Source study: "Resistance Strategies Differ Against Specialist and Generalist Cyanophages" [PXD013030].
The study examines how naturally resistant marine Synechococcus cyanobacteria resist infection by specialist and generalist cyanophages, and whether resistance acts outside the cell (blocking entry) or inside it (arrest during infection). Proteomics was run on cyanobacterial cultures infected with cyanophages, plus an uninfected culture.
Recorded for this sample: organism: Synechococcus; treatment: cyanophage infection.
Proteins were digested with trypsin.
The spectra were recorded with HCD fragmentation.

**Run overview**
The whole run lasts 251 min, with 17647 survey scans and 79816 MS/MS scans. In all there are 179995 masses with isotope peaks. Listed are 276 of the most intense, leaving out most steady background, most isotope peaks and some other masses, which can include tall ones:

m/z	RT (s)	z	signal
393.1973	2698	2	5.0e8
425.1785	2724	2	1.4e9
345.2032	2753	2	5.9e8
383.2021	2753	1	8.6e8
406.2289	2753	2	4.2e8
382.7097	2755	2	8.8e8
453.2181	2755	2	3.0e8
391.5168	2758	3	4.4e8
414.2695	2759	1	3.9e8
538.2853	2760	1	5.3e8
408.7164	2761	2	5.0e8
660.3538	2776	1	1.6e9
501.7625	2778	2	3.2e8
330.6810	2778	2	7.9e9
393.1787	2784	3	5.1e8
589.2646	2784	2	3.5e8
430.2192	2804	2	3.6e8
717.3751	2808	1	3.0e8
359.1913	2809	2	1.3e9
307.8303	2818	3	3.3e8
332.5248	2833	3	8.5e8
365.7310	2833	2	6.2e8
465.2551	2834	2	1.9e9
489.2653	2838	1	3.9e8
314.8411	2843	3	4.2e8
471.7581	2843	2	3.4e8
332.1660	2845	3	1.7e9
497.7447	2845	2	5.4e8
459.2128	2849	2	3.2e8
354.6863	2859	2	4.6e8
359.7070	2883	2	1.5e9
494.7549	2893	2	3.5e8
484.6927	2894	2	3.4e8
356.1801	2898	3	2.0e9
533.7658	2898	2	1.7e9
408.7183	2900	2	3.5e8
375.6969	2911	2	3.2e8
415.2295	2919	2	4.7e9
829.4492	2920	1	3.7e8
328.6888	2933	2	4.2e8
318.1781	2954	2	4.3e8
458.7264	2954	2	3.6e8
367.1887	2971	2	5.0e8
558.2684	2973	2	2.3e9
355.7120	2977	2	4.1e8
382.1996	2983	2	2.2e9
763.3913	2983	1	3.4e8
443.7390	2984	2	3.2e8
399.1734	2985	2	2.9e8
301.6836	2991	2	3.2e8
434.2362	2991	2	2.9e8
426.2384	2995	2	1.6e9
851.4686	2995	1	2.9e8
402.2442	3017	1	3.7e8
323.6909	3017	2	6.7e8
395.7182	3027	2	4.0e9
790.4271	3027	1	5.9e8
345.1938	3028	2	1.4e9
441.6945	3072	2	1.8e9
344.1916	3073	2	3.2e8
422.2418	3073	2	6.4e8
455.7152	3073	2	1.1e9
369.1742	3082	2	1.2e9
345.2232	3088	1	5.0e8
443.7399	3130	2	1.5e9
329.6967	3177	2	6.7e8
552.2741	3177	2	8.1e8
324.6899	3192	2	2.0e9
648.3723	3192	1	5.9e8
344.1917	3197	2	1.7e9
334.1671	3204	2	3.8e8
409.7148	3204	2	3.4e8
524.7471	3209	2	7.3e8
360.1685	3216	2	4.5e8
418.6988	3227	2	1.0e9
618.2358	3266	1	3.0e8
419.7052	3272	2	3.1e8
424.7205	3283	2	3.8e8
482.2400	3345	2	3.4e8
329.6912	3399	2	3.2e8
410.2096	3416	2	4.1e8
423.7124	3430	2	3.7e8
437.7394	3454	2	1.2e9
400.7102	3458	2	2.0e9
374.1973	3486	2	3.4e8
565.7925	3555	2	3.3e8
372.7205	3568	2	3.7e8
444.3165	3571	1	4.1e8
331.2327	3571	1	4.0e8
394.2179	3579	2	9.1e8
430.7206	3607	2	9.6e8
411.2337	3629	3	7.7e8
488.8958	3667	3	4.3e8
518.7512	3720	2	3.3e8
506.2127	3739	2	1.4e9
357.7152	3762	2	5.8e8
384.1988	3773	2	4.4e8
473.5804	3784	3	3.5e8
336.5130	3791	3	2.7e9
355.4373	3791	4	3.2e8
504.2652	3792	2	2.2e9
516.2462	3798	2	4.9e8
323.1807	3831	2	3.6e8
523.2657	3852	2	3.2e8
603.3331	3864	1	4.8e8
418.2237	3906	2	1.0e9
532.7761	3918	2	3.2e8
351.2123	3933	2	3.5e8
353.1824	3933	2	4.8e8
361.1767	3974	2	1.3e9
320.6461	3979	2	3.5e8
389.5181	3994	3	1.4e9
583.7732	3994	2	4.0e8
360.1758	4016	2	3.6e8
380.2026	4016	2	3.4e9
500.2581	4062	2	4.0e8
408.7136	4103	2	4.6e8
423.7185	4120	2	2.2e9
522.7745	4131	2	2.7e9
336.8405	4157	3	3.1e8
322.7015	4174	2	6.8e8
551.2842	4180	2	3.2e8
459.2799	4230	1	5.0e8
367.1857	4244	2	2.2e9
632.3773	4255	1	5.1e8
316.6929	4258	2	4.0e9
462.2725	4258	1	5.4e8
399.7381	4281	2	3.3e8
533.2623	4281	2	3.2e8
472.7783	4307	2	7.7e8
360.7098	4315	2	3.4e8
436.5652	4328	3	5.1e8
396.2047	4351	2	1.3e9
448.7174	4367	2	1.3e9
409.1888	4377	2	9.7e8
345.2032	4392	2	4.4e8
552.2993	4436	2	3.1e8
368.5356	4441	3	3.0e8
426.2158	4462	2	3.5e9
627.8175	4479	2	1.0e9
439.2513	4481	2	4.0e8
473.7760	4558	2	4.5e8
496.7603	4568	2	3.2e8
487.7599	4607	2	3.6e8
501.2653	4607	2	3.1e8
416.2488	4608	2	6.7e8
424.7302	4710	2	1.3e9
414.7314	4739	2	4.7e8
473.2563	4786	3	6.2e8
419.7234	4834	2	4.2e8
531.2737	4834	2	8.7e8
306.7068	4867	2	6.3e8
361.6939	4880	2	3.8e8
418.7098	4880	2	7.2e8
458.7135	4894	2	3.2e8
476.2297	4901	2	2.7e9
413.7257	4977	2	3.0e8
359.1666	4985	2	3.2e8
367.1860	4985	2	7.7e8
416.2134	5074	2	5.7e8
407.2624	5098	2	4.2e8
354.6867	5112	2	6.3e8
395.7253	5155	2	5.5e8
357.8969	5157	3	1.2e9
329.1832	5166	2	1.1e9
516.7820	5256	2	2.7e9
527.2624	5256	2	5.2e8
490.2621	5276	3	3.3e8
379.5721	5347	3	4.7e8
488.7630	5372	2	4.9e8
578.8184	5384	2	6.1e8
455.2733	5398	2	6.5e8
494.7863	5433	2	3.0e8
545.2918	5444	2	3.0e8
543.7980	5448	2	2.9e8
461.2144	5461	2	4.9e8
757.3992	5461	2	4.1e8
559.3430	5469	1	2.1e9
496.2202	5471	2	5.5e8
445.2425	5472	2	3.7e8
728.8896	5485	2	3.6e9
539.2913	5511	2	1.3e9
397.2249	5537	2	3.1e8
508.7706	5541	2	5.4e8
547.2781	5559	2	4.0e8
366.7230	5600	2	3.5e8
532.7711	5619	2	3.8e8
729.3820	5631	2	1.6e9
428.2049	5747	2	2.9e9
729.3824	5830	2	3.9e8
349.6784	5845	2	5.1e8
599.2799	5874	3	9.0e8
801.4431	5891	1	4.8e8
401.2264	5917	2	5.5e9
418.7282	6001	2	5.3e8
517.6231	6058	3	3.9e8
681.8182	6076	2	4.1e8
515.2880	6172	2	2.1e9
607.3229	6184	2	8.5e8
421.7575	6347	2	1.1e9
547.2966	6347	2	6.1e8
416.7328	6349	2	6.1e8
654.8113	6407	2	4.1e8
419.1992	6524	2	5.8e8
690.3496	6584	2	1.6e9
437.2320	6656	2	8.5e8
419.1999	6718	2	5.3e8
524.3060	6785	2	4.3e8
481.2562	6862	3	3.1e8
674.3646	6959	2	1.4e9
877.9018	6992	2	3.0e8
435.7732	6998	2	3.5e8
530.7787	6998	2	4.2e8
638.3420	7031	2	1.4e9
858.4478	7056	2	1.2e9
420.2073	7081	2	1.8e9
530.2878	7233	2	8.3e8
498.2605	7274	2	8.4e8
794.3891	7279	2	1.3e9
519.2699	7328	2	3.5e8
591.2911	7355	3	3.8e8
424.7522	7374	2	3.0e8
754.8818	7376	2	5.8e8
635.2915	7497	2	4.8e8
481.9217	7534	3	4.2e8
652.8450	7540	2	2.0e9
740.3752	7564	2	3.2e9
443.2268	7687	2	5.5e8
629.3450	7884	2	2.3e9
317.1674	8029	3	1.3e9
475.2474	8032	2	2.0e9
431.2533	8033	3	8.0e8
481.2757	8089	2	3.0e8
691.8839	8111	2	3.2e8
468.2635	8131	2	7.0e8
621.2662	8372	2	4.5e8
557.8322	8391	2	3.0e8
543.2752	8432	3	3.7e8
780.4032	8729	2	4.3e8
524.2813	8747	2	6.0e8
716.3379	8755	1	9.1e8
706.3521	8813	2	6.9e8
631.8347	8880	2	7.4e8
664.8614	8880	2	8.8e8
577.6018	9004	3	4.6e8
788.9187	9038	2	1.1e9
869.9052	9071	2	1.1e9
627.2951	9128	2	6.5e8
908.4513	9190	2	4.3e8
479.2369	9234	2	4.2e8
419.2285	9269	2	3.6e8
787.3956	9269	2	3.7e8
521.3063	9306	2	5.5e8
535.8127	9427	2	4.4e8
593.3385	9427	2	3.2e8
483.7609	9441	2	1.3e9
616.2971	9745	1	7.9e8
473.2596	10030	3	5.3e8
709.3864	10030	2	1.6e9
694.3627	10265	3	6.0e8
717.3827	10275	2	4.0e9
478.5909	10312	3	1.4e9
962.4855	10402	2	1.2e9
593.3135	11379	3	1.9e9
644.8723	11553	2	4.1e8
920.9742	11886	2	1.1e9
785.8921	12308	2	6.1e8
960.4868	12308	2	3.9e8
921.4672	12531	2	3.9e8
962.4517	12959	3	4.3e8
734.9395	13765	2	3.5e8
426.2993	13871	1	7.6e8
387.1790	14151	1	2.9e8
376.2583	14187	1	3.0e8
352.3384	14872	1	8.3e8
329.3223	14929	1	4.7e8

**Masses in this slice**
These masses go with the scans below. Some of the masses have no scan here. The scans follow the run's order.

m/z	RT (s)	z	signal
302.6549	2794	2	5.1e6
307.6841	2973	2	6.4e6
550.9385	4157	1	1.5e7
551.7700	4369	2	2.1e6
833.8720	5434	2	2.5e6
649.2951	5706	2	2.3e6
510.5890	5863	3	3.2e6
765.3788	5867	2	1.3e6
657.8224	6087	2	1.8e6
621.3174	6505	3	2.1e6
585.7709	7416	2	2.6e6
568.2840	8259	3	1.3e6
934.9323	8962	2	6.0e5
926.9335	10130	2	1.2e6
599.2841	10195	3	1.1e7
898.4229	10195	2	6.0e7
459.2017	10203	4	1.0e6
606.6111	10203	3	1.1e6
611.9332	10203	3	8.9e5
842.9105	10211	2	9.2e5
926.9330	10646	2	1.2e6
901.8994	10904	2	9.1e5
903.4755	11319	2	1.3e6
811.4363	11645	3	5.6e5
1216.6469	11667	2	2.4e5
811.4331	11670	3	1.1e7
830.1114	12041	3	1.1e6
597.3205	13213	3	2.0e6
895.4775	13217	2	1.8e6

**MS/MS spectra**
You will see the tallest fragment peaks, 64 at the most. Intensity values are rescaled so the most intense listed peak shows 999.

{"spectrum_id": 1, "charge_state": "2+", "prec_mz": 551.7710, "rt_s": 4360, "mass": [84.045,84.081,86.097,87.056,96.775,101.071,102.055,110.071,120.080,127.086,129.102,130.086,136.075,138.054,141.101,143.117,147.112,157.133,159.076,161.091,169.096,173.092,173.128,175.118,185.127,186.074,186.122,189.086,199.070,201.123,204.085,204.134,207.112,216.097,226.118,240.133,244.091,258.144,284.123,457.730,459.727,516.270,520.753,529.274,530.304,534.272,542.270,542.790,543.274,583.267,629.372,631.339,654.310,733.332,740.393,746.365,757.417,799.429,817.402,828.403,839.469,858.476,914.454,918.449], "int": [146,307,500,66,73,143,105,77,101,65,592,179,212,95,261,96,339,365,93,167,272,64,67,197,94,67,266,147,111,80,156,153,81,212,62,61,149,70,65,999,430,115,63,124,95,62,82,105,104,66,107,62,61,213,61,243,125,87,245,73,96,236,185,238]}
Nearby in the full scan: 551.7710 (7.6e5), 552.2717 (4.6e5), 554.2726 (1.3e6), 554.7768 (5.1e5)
Best match: TSPADADANLK
Confidence: 99%
Annotated peaks: immonium K-NH3 (84.081), immonium L/I (86.097), immonium N (87.056), y1-H2O (129.102), y1-NH3 (130.086), y1 (147.112), a2 (161.091), b2 (189.086), a3 (258.144), internal-PAD (284.123), y9++ (457.730), y5-NH3 (543.274), y6 (631.339), y7 (746.365), y8 (817.402), y9 (914.454)

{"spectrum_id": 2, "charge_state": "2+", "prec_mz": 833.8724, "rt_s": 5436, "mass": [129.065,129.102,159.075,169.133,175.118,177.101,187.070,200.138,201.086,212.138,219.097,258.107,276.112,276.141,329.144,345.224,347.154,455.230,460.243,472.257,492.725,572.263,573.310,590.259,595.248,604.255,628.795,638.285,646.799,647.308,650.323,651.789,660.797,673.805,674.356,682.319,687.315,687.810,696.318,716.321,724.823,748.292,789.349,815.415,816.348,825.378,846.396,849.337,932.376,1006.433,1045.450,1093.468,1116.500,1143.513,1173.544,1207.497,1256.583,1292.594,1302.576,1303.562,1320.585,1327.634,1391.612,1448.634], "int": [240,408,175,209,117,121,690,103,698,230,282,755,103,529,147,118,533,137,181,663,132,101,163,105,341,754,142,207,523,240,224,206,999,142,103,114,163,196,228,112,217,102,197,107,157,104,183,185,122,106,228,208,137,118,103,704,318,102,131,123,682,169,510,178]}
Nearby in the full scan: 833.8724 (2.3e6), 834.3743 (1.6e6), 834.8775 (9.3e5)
Best match: KMP(ox)VTTGDC(cam)SNIAGEA
Confidence: 55%
Alternatives: KM(ox)PVTTGDC(cam)SNIAGEA 40%
Annotated peaks for the first candidate: internal-AG (129.065), internal-TG (159.075), internal-GE (187.070), y2-H2O (201.086), y2 (219.097), y3-H2O (258.107), y4-H2O (329.144), y4 (347.154), b4-NH3 (455.230), y5 (460.243), b4 (472.257), b5 (573.310), b11-H2O++ (595.248), b11++ (604.255), b12-H2O++ (651.789), b12++ (660.797), b6 (674.356), b13-H2O++ (687.315), b13-NH3++ (687.810), b13++ (696.318), b14-NH3++ (716.321), b14++ (724.823), b15++ (789.349), b8 (846.396), b9 (1006.433), b10 (1093.468), b11 (1207.497), a12 (1292.594), b12-H2O (1302.576), b12-NH3 (1303.562), b12 (1320.585), b13 (1391.612), b14 (1448.634)

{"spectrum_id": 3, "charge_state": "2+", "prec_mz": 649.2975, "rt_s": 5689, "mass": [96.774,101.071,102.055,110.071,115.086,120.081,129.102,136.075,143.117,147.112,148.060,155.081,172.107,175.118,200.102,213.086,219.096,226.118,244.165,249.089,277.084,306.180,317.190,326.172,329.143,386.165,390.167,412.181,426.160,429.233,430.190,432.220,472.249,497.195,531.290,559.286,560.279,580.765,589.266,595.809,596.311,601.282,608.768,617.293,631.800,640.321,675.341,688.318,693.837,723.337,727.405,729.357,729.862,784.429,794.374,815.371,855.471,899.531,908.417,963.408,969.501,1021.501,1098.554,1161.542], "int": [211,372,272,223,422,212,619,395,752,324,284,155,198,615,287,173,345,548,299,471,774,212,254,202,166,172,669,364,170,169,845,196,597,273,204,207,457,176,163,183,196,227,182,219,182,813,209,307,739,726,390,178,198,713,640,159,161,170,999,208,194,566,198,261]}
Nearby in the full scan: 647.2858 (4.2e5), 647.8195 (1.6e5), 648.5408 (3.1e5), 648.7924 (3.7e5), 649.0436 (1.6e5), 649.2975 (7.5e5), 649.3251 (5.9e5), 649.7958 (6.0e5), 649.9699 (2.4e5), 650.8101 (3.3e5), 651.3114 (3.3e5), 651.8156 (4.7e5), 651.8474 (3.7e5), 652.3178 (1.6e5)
Best match: M(ox)ELNAYQDAAR
Confidence: 99%
Annotated peaks: immonium Q (101.071), immonium E (102.055), immonium Y (136.075), y1 (175.118), b2-CH4SO (213.086), a2 (249.089), b2 (277.084), y3 (317.190), b3-CH4SO (326.172), internal-QDAA (386.165), b3 (390.167), y4 (432.220), y5 (560.279), precursor-CH4SO++ (617.293), y6 (723.337), y7 (794.374), y8 (908.417), y9 (1021.501)

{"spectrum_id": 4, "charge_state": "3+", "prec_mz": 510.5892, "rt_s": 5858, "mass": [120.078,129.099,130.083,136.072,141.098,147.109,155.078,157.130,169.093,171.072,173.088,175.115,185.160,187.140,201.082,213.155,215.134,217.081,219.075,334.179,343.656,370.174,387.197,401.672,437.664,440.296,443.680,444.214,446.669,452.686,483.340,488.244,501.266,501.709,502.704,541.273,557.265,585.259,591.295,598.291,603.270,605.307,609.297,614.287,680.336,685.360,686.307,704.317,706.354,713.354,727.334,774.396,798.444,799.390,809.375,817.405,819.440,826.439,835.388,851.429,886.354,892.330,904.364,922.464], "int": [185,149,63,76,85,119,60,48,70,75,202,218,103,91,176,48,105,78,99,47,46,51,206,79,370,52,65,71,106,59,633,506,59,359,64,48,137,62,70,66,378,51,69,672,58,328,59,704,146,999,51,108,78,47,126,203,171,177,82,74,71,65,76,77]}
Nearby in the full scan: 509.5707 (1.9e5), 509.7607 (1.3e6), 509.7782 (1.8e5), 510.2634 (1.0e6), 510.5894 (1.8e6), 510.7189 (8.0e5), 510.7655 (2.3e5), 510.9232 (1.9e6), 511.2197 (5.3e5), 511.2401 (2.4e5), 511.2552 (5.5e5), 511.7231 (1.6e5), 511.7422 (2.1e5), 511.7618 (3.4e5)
Best match: RVDADGVITDTPDR
Confidence: 99%
Annotated peaks: b2-NH3++ (120.078), internal-TD (217.081), y6-H2O++ (343.656), y3-NH3 (370.174), y3 (387.197), y4 (488.244), b5 (557.265), y5-H2O (585.259), y5 (603.270), b6 (614.287), a7 (685.360), y6-H2O (686.307), y6 (704.317), b7 (713.354), a8 (798.444), y7-H2O (799.390), y7 (817.405), b8 (826.439)

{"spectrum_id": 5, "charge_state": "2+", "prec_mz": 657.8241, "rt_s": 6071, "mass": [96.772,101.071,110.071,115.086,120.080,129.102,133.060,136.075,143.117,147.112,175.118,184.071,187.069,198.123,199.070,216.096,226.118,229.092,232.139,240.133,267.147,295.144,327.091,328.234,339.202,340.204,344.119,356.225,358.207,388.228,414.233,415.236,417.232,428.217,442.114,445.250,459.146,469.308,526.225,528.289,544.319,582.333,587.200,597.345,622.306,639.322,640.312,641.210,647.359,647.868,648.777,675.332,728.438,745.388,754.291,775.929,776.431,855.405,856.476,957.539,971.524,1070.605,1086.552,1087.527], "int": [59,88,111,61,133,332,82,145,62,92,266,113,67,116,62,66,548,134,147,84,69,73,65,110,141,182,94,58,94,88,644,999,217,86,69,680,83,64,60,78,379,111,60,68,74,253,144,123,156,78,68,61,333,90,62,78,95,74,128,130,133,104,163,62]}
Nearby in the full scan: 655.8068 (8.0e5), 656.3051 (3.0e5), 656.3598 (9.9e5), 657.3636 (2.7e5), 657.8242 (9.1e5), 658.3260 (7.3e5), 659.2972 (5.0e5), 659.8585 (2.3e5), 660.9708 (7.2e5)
Best match: (cam)-GNDDQALVGGVGR
Confidence: 60%
Annotated peaks: immonium Q (101.071), y1 (175.118), b2 (229.092), y2 (232.139), b3-NH3 (327.091), b3 (344.119), y4 (388.228), b4-NH3 (442.114), y5 (445.250), b4 (459.146), y6 (544.319), b5 (587.200), b6-NH3 (641.210), y8 (728.438), b7-NH3 (754.291), y10 (971.524), y11 (1086.552)

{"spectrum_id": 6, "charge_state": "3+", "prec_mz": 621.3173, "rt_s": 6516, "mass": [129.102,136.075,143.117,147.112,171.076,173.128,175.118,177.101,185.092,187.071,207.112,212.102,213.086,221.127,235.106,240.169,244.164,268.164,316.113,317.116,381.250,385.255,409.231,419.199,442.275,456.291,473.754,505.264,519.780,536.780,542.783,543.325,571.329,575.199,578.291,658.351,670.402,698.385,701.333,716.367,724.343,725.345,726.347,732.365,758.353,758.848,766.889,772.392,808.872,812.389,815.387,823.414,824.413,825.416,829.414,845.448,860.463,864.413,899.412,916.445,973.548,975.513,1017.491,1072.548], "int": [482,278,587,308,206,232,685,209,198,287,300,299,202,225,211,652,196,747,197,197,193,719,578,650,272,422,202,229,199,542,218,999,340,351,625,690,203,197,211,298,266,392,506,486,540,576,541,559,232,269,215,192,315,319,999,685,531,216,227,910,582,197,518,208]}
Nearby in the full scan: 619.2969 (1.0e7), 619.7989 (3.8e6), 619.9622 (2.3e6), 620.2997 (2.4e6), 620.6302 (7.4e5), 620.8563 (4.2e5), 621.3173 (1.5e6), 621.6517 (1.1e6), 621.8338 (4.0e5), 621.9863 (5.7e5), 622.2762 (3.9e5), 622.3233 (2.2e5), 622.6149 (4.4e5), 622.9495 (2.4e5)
Best match: FSSK(cam)APGITSGNDSAPLR
Confidence: 55%
Alternatives: (cam)-FSSKAPGITSGNDSAPLR 15%
Annotated peaks for the first candidate: y1 (175.118), a2 (207.112), b2 (235.106), internal-PGI (268.164), y3 (385.255), y4 (456.291), b9++ (473.754), y5 (543.325), b5 (578.291), y6 (658.351), b7 (732.365), y7 (772.392), y8-NH3 (812.389), y8 (829.414), b8 (845.448), y9-NH3 (899.412), y9 (916.445), y10 (1017.491), b11-H2O (1072.548)

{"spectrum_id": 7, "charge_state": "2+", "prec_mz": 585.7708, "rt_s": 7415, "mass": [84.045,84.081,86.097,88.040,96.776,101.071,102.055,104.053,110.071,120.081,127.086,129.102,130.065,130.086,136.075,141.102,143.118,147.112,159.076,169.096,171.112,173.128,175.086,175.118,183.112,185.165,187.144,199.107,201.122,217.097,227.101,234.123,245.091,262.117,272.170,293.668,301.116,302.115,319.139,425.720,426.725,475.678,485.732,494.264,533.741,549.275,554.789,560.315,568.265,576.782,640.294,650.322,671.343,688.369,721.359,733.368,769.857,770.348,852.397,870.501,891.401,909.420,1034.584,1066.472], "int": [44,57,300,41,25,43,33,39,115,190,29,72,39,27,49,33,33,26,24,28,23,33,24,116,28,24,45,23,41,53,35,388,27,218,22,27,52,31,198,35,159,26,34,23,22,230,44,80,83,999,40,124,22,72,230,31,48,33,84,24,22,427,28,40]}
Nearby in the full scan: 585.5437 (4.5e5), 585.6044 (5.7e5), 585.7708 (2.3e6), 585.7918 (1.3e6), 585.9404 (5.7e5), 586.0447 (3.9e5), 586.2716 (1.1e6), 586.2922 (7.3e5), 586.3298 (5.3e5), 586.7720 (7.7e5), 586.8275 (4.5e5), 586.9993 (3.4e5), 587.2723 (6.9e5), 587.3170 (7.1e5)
Best match: NFGMATPGGYR
Confidence: 99%
Annotated peaks: immonium M (104.053), immonium F (120.081), immonium Y (136.075), internal-TP-CO (171.112), y1 (175.118), internal-TP (199.107), a2 (234.123), b2-NH3 (245.091), b2 (262.117), b3-NH3 (302.115), b3 (319.139), y5 (549.275), y6 (650.322), y7 (721.359), y8 (852.397), y9 (909.420)

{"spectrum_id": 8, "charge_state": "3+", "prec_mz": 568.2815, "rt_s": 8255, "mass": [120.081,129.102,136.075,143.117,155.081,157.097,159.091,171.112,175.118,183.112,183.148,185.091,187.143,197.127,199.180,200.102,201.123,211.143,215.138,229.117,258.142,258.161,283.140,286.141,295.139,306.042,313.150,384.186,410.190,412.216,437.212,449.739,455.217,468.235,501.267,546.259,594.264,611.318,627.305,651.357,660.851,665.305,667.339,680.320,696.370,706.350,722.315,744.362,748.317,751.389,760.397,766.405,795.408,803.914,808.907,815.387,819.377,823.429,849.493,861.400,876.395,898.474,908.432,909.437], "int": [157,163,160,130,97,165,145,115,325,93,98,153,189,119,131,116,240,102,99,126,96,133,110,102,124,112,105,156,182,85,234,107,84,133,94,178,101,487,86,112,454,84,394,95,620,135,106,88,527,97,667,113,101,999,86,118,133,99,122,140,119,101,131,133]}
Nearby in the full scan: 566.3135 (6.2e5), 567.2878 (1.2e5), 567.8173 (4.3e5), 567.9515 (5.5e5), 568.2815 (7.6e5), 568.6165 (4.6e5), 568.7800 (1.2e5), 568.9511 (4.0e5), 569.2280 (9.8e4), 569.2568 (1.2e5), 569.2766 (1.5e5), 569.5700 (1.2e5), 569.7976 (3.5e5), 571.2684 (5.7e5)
Best match: AGAAGVMVGIGPGAAC(cam)TSR
Confidence: 90%
Annotated peaks: y1 (175.118), b3 (200.102), y8++ (410.190), y5 (594.264), y6 (665.305), y7 (722.315), y8 (819.377), y9 (876.395)

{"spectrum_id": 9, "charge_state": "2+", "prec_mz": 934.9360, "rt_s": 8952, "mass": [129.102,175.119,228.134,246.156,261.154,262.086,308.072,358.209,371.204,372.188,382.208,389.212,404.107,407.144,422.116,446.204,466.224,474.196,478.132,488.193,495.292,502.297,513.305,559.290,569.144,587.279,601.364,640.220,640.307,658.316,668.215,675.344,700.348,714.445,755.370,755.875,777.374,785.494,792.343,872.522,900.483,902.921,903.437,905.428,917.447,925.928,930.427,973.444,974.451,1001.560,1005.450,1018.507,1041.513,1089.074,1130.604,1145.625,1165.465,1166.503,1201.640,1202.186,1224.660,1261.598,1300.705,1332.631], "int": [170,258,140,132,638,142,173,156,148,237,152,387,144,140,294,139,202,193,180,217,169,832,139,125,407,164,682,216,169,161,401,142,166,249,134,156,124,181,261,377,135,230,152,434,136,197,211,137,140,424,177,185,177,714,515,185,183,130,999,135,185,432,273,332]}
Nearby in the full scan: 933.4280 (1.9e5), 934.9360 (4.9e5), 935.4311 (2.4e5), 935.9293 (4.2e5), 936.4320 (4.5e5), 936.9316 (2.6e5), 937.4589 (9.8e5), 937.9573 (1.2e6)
Best match: unassigned

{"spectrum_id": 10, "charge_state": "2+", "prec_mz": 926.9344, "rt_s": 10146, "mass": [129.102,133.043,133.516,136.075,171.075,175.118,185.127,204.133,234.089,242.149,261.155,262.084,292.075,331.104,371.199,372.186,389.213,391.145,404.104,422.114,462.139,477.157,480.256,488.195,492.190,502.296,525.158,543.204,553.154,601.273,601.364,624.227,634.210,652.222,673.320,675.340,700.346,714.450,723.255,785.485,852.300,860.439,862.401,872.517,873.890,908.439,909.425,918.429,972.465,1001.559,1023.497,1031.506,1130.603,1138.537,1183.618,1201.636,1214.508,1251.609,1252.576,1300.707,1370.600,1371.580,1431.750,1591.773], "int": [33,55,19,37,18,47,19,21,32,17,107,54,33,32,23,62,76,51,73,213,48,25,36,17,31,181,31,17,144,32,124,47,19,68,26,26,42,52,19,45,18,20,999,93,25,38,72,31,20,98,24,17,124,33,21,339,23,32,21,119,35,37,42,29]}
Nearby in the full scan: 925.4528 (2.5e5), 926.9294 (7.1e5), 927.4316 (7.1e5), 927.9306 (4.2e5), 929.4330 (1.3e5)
Best match: no confident match

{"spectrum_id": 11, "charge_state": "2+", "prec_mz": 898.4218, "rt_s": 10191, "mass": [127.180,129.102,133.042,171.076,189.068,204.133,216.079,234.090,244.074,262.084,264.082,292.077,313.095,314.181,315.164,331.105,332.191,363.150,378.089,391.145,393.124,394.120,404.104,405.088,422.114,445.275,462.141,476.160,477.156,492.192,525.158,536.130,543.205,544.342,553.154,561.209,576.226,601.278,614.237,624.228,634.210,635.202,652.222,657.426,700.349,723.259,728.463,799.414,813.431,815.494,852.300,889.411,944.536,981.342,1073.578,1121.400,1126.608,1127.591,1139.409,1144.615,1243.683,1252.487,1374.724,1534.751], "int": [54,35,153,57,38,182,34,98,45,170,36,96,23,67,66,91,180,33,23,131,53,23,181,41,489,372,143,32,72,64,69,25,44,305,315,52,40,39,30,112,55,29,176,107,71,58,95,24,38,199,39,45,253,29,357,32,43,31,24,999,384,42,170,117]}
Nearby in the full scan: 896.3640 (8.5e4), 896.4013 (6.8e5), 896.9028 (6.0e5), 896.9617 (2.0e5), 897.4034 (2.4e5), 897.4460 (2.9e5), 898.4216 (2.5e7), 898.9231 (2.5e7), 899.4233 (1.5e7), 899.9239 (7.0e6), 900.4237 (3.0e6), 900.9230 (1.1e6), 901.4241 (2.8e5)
Best match: C(cam)TC(cam)MVAEESAIVLQGK
Confidence: 99%
Annotated peaks: y1-H2O (129.102), a1 (133.042), y2 (204.133), a2 (234.090), b2-H2O (244.074), b2 (262.084), internal-C(cam)M-CO (264.082), internal-C(cam)M (292.077), y3-H2O (314.181), y3-NH3 (315.164), y3 (332.191), internal-C(cam)MV (391.145), internal-TC(cam)M (393.124), a3 (394.120), b3-H2O (404.104), b3 (422.114), y4 (445.275), internal-TC(cam)MV (492.192), a4 (525.158), y5 (544.342), b4 (553.154), a5 (624.228), b5-H2O (634.210), b5 (652.222), y6 (657.426), b6 (723.259), y7 (728.463), y8 (815.494), b7 (852.300), precursor-H2O++ (889.411), y9 (944.536), b8 (981.342), y10 (1073.578), b10-H2O (1121.400), y11-H2O (1126.608), y11-NH3 (1127.591), b10 (1139.409), y11 (1144.615), y12 (1243.683), b11 (1252.487), y13 (1374.724), y14 (1534.751)

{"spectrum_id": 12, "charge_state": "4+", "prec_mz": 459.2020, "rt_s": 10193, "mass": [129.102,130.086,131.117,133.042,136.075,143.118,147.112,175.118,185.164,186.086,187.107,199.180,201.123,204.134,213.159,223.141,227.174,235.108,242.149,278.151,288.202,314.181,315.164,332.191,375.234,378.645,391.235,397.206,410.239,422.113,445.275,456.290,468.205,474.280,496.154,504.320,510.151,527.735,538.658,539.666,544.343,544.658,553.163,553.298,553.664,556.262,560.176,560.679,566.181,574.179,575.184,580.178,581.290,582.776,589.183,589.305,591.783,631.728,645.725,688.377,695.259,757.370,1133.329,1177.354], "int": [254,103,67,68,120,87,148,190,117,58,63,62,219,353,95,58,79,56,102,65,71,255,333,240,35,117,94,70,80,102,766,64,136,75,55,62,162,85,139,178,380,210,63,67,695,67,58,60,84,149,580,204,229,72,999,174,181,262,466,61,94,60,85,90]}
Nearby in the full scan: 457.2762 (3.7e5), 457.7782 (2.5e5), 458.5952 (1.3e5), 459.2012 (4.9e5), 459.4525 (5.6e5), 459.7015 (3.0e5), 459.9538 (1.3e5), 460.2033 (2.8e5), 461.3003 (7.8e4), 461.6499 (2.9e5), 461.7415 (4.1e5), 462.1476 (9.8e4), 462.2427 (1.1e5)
Compared with scan 11, the neutral mass is about 37.95 Da heavier. Shared peaks include that scan's b3, b4, y2, y3, y4 and y5. Shifted by that mass: scan 11's b10 to 1177.354.
Best match: C(cam)TC(cam)MVAEESAIVLQGK plus a calcium ion in place of two protons (+37.947 Da), site not determined
Confidence: 90%
Annotated peaks: y1-H2O (129.102), y1-NH3 (130.086), a1 (133.042), y1 (147.112), y2-NH3 (187.107), y2 (204.134), y4++ (223.141), y3-H2O (314.181), y3-NH3 (315.164), y3 (332.191), b3 (422.113), y4 (445.275), y5 (544.343), b4 (553.163), y10++ (556.262), y11-H2O++ (582.776), y11++ (591.783), b10 (1177.354)

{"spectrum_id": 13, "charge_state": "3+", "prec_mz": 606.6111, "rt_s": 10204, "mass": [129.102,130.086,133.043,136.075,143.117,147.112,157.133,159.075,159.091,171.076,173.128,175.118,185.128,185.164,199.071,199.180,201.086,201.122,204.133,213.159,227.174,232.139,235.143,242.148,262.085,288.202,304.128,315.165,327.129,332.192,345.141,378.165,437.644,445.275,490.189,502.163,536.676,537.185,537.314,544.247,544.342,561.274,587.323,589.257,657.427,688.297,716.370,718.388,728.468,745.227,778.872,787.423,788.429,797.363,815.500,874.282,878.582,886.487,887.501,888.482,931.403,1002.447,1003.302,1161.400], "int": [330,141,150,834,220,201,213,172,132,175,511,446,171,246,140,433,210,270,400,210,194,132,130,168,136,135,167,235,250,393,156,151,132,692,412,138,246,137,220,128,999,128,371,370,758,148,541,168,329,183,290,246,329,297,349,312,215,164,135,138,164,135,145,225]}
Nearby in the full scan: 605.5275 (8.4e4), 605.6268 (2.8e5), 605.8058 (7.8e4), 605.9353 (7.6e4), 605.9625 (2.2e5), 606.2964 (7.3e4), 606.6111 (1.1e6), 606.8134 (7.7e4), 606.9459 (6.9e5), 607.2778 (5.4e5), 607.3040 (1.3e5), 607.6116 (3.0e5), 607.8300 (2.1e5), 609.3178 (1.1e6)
Compared with scan 11, this peptide measures about 21.98 Da heavier. Shared peaks include that scan's b2, y2, y3, y4, y5, y6, y7 and y8. Shifted by that mass: that scan's b7 to 874.282, b10 to 1161.400.
Best match: C(cam)TC(cam)MVAEESAIVLQGK with a sodium ion in place of a proton (+21.982 Da) (unlocalised)
Confidence: 90%
Annotated peaks: y1-H2O (129.102), y1-NH3 (130.086), a1 (133.043), y1 (147.112), y2 (204.133), b2 (262.085), y3-NH3 (315.165), y3 (332.192), y4 (445.275), y5 (544.342), y6 (657.427), y7 (728.468), y14++ (778.872), y8 (815.500), b7 (874.282), b10 (1161.400)

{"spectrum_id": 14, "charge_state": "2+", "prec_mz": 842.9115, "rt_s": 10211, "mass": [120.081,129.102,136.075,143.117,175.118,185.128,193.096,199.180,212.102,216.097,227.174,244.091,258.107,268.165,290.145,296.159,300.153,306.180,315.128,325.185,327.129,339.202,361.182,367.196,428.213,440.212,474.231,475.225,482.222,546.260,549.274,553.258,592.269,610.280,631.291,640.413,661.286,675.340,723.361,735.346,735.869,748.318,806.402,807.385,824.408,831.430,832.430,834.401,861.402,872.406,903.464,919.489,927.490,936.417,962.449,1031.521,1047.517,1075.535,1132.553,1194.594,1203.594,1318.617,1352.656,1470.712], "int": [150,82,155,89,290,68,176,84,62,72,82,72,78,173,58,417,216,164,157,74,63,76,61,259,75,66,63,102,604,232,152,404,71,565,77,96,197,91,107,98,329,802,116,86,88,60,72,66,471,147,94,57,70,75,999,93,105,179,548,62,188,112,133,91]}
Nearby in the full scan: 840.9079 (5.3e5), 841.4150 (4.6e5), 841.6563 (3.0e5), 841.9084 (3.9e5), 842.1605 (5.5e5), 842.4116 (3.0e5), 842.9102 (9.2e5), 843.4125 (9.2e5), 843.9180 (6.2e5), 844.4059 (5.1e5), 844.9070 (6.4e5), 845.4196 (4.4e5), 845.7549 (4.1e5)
Best match: (pyro)-QAIADAGLTISDANADR
Confidence: 99%
Annotated peaks: y1 (175.118), internal-AI (185.128), internal-DAG (244.091), internal-ADA (258.107), a3 (268.165), y2 (290.145), b3 (296.159), internal-IAD (300.153), internal-ADAG (315.128), a4 (339.202), y3 (361.182), b4 (367.196), y4 (475.225), b5 (482.222), y5 (546.260), b6 (553.258), b7-H2O (592.269), b7 (610.280), y6 (661.286), b8 (723.361), y7 (748.318), b9-H2O (806.402), b9-NH3 (807.385), b9 (824.408), y8 (861.402), b10-H2O (919.489), y9 (962.449), y10 (1075.535), y11 (1132.553), y12 (1203.594), y13 (1318.617)

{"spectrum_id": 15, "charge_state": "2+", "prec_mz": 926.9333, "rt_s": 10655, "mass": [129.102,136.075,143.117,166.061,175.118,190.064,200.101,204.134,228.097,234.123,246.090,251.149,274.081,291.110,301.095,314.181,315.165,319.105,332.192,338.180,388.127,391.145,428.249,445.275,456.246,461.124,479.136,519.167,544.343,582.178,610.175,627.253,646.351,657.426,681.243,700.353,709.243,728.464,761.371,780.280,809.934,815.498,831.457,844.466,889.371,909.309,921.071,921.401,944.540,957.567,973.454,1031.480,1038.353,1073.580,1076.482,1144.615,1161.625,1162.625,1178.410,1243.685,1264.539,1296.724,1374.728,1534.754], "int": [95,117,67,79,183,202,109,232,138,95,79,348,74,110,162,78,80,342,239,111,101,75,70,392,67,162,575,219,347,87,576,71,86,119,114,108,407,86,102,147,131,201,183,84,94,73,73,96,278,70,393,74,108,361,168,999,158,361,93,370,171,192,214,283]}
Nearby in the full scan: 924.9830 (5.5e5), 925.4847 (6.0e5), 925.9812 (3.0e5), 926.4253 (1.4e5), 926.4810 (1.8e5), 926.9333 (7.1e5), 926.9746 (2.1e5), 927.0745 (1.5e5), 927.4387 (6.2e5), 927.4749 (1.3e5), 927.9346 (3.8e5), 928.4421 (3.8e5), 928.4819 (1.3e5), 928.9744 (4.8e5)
Compared with scan 11, this peptide measures about 57.02 Da heavier. Recurring here: scan 11's y7, y8, y9, y10, y11, y12, y13 and y14. Moved by the same mass: that scan's b2 to 319.105, b3 to 479.136, b4 to 610.175, b5 to 709.243, b6 to 780.280.
Best match: (cam)-C(cam)TC(cam)MVAEESAIVLQGK
Confidence: 75%
Annotated peaks: y1-H2O (129.102), a1 (190.064), y2 (204.134), a2 (291.110), b2-H2O (301.095), y3-H2O (314.181), y3-NH3 (315.165), b2 (319.105), y3 (332.192), internal-C(cam)MV (391.145), y4-NH3 (428.249), y4 (445.275), b3-H2O (461.124), b3 (479.136), y5 (544.343), a4 (582.178), b4 (610.175), y6 (657.426), b5 (709.243), y7 (728.464), b6 (780.280), y8 (815.498), y9 (944.540), y10 (1073.580), y11 (1144.615), y12 (1243.685), y13 (1374.728), y14 (1534.754)

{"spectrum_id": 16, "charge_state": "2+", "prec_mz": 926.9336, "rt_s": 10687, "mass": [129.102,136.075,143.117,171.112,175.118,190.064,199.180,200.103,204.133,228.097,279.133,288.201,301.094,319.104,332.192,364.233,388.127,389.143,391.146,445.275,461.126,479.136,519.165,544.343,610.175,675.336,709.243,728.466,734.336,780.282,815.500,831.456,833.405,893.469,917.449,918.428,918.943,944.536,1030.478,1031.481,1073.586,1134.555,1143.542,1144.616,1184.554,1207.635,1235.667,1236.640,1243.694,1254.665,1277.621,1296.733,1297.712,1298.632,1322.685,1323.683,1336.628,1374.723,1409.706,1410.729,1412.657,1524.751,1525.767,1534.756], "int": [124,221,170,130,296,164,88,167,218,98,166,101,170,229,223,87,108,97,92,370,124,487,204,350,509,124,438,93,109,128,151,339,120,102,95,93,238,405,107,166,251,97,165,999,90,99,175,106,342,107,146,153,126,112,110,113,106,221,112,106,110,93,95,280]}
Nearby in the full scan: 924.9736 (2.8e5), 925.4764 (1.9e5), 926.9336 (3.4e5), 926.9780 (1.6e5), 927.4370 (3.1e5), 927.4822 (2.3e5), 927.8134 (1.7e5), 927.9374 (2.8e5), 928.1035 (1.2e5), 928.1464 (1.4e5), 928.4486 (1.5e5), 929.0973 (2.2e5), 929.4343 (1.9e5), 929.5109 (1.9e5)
Relative to scan 11, the neutral mass is about 57.02 Da heavier. The peaks in common include scan 11's y7, y8, y9, y10, y11, y12, y13 and y14. Moved by the same mass: that scan's b2 to 319.104, b3 to 479.136, b4 to 610.175, b5 to 709.243, b6 to 780.282.
Best match: (cam)-C(cam)TC(cam)MVAEESAIVLQGK
Confidence: 75%
Annotated peaks: y1-H2O (129.102), internal-VA-CO (143.117), internal-VA (171.112), a1 (190.064), y2 (204.133), b2-H2O (301.094), b2 (319.104), y3 (332.192), internal-C(cam)MV (391.146), y4 (445.275), b3-H2O (461.126), b3 (479.136), y5 (544.343), b4 (610.175), b5 (709.243), y7 (728.466), b6 (780.282), y8 (815.500), y9 (944.536), y10 (1073.586), y11 (1144.616), y12 (1243.694), y13 (1374.723), y14 (1534.756)

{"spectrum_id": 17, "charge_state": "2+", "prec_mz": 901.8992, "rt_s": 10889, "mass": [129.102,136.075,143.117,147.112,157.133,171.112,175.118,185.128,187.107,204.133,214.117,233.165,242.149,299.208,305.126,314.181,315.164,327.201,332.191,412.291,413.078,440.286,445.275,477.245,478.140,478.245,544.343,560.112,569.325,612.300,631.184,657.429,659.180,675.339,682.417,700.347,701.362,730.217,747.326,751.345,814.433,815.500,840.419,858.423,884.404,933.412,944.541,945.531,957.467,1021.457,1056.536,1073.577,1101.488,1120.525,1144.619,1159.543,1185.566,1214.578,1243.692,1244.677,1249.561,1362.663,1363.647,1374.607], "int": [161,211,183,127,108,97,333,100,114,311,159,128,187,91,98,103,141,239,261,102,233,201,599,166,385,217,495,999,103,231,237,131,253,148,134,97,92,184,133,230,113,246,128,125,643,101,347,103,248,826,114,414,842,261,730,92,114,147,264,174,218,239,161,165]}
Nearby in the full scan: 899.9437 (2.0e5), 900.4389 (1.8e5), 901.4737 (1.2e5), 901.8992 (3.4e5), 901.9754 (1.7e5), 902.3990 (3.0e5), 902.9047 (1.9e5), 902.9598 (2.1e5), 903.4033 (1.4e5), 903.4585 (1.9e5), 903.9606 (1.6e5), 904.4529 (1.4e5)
Compared with scan 11, this peptide measures about 6.95 Da heavier. Shared peaks include scan 11's y4, y5, y6, y8, y9, y10, y11 and y12. Shifted by that mass: that scan's b4 to 560.112, b5 to 659.180, b6 to 730.217.
Best match: C(cam)TC(triox)M(ox)VAEESAIVLQGK
Confidence: 85%
Annotated peaks: y1-H2O (129.102), y1 (147.112), y2-NH3 (187.107), y2 (204.133), y3-H2O (314.181), y3-NH3 (315.164), y3 (332.191), b3 (413.078), y4 (445.275), y5 (544.343), b4 (560.112), a5 (631.184), y6 (657.429), b5 (659.180), b6 (730.217), y8 (815.500), y9 (944.541), y10 (1073.577), y11 (1144.619), y12 (1243.692)

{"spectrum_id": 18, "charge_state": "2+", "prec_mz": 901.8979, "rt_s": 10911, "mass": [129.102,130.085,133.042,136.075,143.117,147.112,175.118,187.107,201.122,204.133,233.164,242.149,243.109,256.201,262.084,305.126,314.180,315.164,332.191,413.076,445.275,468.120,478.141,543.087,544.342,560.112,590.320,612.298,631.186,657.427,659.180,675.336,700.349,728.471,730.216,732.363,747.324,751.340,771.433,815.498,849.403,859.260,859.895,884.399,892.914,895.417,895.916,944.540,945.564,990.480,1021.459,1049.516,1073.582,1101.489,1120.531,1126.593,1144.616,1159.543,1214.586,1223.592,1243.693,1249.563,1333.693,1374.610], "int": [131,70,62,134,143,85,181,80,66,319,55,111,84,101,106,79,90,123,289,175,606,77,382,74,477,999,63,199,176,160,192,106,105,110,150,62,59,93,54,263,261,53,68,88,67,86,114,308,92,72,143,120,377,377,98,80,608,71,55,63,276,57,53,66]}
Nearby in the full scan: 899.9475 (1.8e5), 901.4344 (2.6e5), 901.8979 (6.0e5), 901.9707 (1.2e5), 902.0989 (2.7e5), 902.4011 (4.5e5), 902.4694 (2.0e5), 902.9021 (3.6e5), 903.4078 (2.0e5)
Same precursor as scan 17 and at about the same time. The peaks in common include scan 17's y4, y5, y6, y8, y9, y10, y11 and y12.
Best match: C(cam)TC(triox)M(ox)VAEESAIVLQGK
Confidence: 90%
Annotated peaks: y1-H2O (129.102), y1-NH3 (130.085), a1 (133.042), y1 (147.112), y2-NH3 (187.107), y2 (204.133), internal-LQ (242.149), b2 (262.084), y3-H2O (314.180), y3-NH3 (315.164), y3 (332.191), b3 (413.076), y4 (445.275), y5 (544.342), b4 (560.112), a5 (631.186), y6 (657.427), b5 (659.180), y7 (728.471), b6 (730.216), y8 (815.498), b7 (859.260), y9 (944.540), y10 (1073.582), y11 (1144.616), y12 (1243.693)

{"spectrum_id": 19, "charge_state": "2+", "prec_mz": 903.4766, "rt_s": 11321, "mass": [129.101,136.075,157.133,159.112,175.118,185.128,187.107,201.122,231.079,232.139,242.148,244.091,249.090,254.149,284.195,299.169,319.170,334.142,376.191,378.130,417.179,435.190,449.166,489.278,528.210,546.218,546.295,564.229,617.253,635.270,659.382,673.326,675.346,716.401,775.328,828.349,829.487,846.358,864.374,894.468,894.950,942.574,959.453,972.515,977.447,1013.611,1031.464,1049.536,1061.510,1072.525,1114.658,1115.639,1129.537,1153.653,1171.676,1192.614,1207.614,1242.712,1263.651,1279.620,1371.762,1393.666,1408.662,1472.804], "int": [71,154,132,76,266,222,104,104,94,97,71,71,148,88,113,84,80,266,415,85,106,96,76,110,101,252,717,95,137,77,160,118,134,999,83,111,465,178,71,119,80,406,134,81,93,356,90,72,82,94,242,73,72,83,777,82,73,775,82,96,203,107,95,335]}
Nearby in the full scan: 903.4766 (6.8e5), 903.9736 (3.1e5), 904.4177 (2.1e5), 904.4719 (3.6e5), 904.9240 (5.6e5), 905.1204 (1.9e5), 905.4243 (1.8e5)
Best match: SVM(ox)TEAGTALLGIGIGSGR
Confidence: 99%
Annotated peaks: internal-AL-CO (157.133), a2 (159.112), y1 (175.118), internal-AL (185.128), b2 (187.107), internal-M(ox)T-H2O (231.079), y2 (232.139), internal-M(ox)T (249.090), internal-LLG (284.195), y3 (319.170), b3 (334.142), y4 (376.191), internal-M(ox)TE (378.130), b4-H2O (417.179), b4 (435.190), internal-M(ox)TEA (449.166), y5 (489.278), b5-H2O (546.218), y6 (546.295), b5 (564.229), b6-H2O (617.253), b6 (635.270), y7 (659.382), y8 (716.401), b8-H2O (775.328), y9 (829.487), b9-H2O (846.358), b9 (864.374), precursor-H2O++ (894.468), precursor-NH3++ (894.950), y10 (942.574), b10-H2O (959.453), b10 (977.447), y11 (1013.611), b11-H2O (1072.525), y12 (1114.658), b12-H2O (1129.537), y13-H2O (1153.653), y13 (1171.676), y14 (1242.712), y15 (1371.762), y16 (1472.804)

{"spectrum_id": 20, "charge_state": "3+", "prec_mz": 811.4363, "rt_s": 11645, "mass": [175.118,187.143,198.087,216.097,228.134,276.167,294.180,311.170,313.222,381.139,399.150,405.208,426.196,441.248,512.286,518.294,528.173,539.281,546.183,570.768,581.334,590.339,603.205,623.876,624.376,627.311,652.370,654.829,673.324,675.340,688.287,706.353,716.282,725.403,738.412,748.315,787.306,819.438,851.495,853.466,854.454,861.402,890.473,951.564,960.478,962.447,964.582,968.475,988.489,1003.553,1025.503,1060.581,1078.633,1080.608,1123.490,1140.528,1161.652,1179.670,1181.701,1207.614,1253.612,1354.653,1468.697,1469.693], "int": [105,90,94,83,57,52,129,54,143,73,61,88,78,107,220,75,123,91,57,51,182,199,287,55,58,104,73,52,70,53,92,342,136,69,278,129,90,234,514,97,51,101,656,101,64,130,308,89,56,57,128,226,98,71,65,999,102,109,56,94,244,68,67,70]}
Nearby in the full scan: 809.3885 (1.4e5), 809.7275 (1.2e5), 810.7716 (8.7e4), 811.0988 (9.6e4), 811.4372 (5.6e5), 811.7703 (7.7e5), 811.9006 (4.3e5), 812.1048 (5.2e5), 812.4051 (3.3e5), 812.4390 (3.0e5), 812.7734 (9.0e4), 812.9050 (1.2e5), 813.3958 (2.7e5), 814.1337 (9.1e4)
Best match: KALPDGGVIINTLN(deam)GDQNVAFFK
Confidence: 99%
Annotated peaks: internal-NT-H2O (198.087), internal-NT (216.097), internal-IN (228.134), y2 (294.180), b7-H2O++ (311.170), b3 (313.222), internal-PDGGV (426.196), y3 (441.248), y4 (512.286), internal-PDGGVI (539.281), y10++ (570.768), b12-H2O++ (581.334), b12++ (590.339), y11++ (627.311), y6 (725.403), b8 (738.412), b9 (851.495), y7 (853.466), b17++ (854.454), b10 (964.582), y8 (968.475), y9 (1025.503), b11 (1078.633), y10-NH3 (1123.490), y10 (1140.528), b12-H2O (1161.652), b12 (1179.670), y11 (1253.612), y12 (1354.653), y13 (1468.697), y13 isotope (1469.693)

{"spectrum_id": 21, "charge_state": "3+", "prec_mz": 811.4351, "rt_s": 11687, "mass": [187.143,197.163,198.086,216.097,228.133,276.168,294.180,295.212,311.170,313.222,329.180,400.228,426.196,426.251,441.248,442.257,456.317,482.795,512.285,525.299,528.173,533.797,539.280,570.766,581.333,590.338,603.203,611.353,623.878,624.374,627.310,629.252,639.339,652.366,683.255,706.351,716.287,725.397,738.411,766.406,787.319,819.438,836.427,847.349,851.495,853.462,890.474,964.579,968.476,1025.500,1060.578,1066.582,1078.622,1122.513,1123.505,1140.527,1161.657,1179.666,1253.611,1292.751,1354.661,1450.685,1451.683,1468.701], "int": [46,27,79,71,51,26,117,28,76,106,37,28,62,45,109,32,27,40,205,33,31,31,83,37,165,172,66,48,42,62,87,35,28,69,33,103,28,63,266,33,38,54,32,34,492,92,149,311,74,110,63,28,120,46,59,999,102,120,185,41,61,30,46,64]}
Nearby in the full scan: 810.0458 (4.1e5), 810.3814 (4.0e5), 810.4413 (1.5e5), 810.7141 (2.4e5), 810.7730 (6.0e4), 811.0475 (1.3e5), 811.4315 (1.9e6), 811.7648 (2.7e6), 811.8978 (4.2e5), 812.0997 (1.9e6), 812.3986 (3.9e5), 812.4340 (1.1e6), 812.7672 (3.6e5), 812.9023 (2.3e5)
Same precursor as scan 20. Shared peaks include that scan's y8, y9, y10, y10++, y11, y11++, y12 and y13.
Best match: KALPDGGVIINTLN(deam)GDQNVAFFK
Confidence: 99%
Annotated peaks: internal-NT-H2O (198.086), internal-NT (216.097), internal-IN (228.133), y2-H2O (276.168), y2 (294.180), b3-H2O (295.212), b7-H2O++ (311.170), b3 (313.222), internal-INT (329.180), internal-PDGGV (426.196), b9++ (426.251), y3 (441.248), b10++ (482.795), y4 (512.285), b5 (525.299), internal-PDGGVI (539.280), y10++ (570.766), b12-H2O++ (581.333), b12++ (590.338), y5 (611.353), y11++ (627.310), b7 (639.339), y6 (725.397), b8 (738.411), y7-NH3 (836.427), b9 (851.495), b10 (964.579), y8 (968.476), y9 (1025.500), b11 (1078.622), y10-H2O (1122.513), y10-NH3 (1123.505), y10 (1140.527), b12-H2O (1161.657), b12 (1179.666), y11 (1253.611), b13 (1292.751), y12 (1354.661), y13-H2O (1450.685), y13-NH3 (1451.683), y13 (1468.701)

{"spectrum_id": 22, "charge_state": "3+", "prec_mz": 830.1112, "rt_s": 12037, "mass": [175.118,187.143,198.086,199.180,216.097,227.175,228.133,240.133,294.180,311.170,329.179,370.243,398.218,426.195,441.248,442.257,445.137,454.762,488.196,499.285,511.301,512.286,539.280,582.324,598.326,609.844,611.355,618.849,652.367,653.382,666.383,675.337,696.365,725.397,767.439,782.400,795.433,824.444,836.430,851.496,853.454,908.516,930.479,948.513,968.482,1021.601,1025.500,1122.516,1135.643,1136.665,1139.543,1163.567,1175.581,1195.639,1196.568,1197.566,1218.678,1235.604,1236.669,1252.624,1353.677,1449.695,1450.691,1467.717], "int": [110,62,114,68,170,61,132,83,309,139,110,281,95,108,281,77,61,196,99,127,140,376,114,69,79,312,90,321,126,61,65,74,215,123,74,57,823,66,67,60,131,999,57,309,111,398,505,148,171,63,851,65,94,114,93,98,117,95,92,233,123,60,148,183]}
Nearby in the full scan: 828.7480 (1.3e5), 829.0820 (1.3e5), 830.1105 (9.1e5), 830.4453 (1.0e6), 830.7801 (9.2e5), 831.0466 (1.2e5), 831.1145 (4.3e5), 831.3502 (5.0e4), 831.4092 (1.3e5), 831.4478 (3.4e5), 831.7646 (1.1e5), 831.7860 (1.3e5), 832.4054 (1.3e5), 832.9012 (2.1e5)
Best match: (cam)-KALPDGGVIINTLNGDQNVAFFK
Confidence: 45%
Alternatives: K(cam)ALPDGGVIINTLNGDQNVAFFK 30%
Annotated peaks for the first candidate: internal-NT-H2O (198.086), internal-II-CO (199.180), internal-NT (216.097), internal-II (227.175), internal-IN (228.133), b2-NH3 (240.133), y2 (294.180), b6-H2O++ (311.170), internal-INT (329.179), b3 (370.243), b8++ (398.218), internal-PDGGV (426.195), y3 (441.248), b9++ (454.762), b10++ (511.301), y4 (512.286), internal-PDGGVI (539.280), b5 (582.324), b12-H2O++ (609.844), y5 (611.355), b12++ (618.849), b13-H2O++ (666.383), b7 (696.365), y6 (725.397), a8 (767.439), b8 (795.433), y7-NH3 (836.430), y7 (853.454), b9 (908.516), b18-H2O++ (930.479), y8 (968.482), b10 (1021.601), y9 (1025.500), y10-NH3 (1122.516), b11 (1135.643), y10 (1139.543), b12-H2O (1218.678), y11-NH3 (1235.604), y11 (1252.624), y12 (1353.677), y13-H2O (1449.695), y13-NH3 (1450.691), y13 (1467.717)

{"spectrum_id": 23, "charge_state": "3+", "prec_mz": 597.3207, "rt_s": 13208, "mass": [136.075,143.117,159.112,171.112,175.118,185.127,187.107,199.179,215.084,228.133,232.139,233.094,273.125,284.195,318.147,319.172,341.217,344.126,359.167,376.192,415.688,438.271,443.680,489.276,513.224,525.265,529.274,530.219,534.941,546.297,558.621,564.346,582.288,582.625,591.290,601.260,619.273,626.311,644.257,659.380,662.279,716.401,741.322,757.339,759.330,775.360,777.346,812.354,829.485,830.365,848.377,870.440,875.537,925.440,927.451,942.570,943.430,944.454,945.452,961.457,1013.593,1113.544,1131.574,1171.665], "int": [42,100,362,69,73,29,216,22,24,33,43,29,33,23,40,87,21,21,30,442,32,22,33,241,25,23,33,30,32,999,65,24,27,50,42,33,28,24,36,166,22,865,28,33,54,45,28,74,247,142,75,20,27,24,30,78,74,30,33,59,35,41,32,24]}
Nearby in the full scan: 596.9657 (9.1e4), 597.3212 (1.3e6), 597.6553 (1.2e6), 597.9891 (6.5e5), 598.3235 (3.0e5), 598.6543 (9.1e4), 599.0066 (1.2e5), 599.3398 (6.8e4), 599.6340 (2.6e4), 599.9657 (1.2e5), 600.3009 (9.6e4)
Against scan 19, the neutral mass is about 16.00 Da lighter. Recurring here: scan 19's y4, y5, y6, y7, y8, y9, y10 and y13. Shifted by that mass: scan 19's b3 to 318.147, b6 to 619.273, b9 to 848.377, b10 to 961.457.
Best match: SVMTEAGTALLGIGIGSGR
Confidence: 99%
Annotated peaks: internal-LG-CO (143.117), a2 (159.112), internal-LG (171.112), y1 (175.118), internal-AL (185.127), b2 (187.107), internal-MT-H2O (215.084), internal-GIG (228.133), y2 (232.139), internal-MT (233.094), internal-LLG (284.195), b3 (318.147), y3 (319.172), internal-LGIG (341.217), y4-NH3 (359.167), y4 (376.192), y5 (489.276), y6-NH3 (529.274), y6 (546.297), b6-H2O (601.260), b6 (619.273), y7 (659.380), y8 (716.401), b8-H2O (759.330), b8 (777.346), y9 (829.485), b9-H2O (830.365), b9 (848.377), y10 (942.570), b10 (961.457), b12 (1131.574), y13 (1171.665)

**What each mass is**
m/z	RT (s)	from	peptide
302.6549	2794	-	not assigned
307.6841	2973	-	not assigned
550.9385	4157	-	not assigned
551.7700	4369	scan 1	TSPADADANLK
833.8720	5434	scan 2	KMP(ox)VTTGDC(cam)SNIAGEA (site uncertain)
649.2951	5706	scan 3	M(ox)ELNAYQDAAR
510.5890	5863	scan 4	RVDADGVITDTPDR
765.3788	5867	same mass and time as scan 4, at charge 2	RVDADGVITDTPDR
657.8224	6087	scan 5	(cam)-GNDDQALVGGVGR (uncertain)
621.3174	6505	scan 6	FSSK(cam)APGITSGNDSAPLR (uncertain)
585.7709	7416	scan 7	NFGMATPGGYR
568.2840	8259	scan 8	AGAAGVMVGIGPGAAC(cam)TSR
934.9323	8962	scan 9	not assigned
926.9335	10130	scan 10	not assigned
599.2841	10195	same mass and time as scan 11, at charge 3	C(cam)TC(cam)MVAEESAIVLQGK
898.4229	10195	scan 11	C(cam)TC(cam)MVAEESAIVLQGK
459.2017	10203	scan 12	C(cam)TC(cam)MVAEESAIVLQGK and a calcium ion in place of two protons (+37.947 Da), position not fixed by the fragments
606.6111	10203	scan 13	C(cam)TC(cam)MVAEESAIVLQGK, carrying a sodium ion in place of a proton (+21.982 Da) at an undetermined site
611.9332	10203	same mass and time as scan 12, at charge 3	C(cam)TC(cam)MVAEESAIVLQGK and a calcium ion in place of two protons (+37.947 Da), position not fixed by the fragments
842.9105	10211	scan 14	(pyro)-QAIADAGLTISDANADR
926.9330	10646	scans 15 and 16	(cam)-C(cam)TC(cam)MVAEESAIVLQGK (uncertain)
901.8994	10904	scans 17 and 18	C(cam)TC(triox)M(ox)VAEESAIVLQGK
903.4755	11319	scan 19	SVM(ox)TEAGTALLGIGIGSGR
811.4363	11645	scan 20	KALPDGGVIINTLN(deam)GDQNVAFFK
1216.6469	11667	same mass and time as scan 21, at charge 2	KALPDGGVIINTLN(deam)GDQNVAFFK
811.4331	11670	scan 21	KALPDGGVIINTLN(deam)GDQNVAFFK
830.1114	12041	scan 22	(cam)-KALPDGGVIINTLNGDQNVAFFK (only a guess)
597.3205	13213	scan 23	SVMTEAGTALLGIGIGSGR
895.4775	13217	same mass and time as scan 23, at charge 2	SVMTEAGTALLGIGIGSGR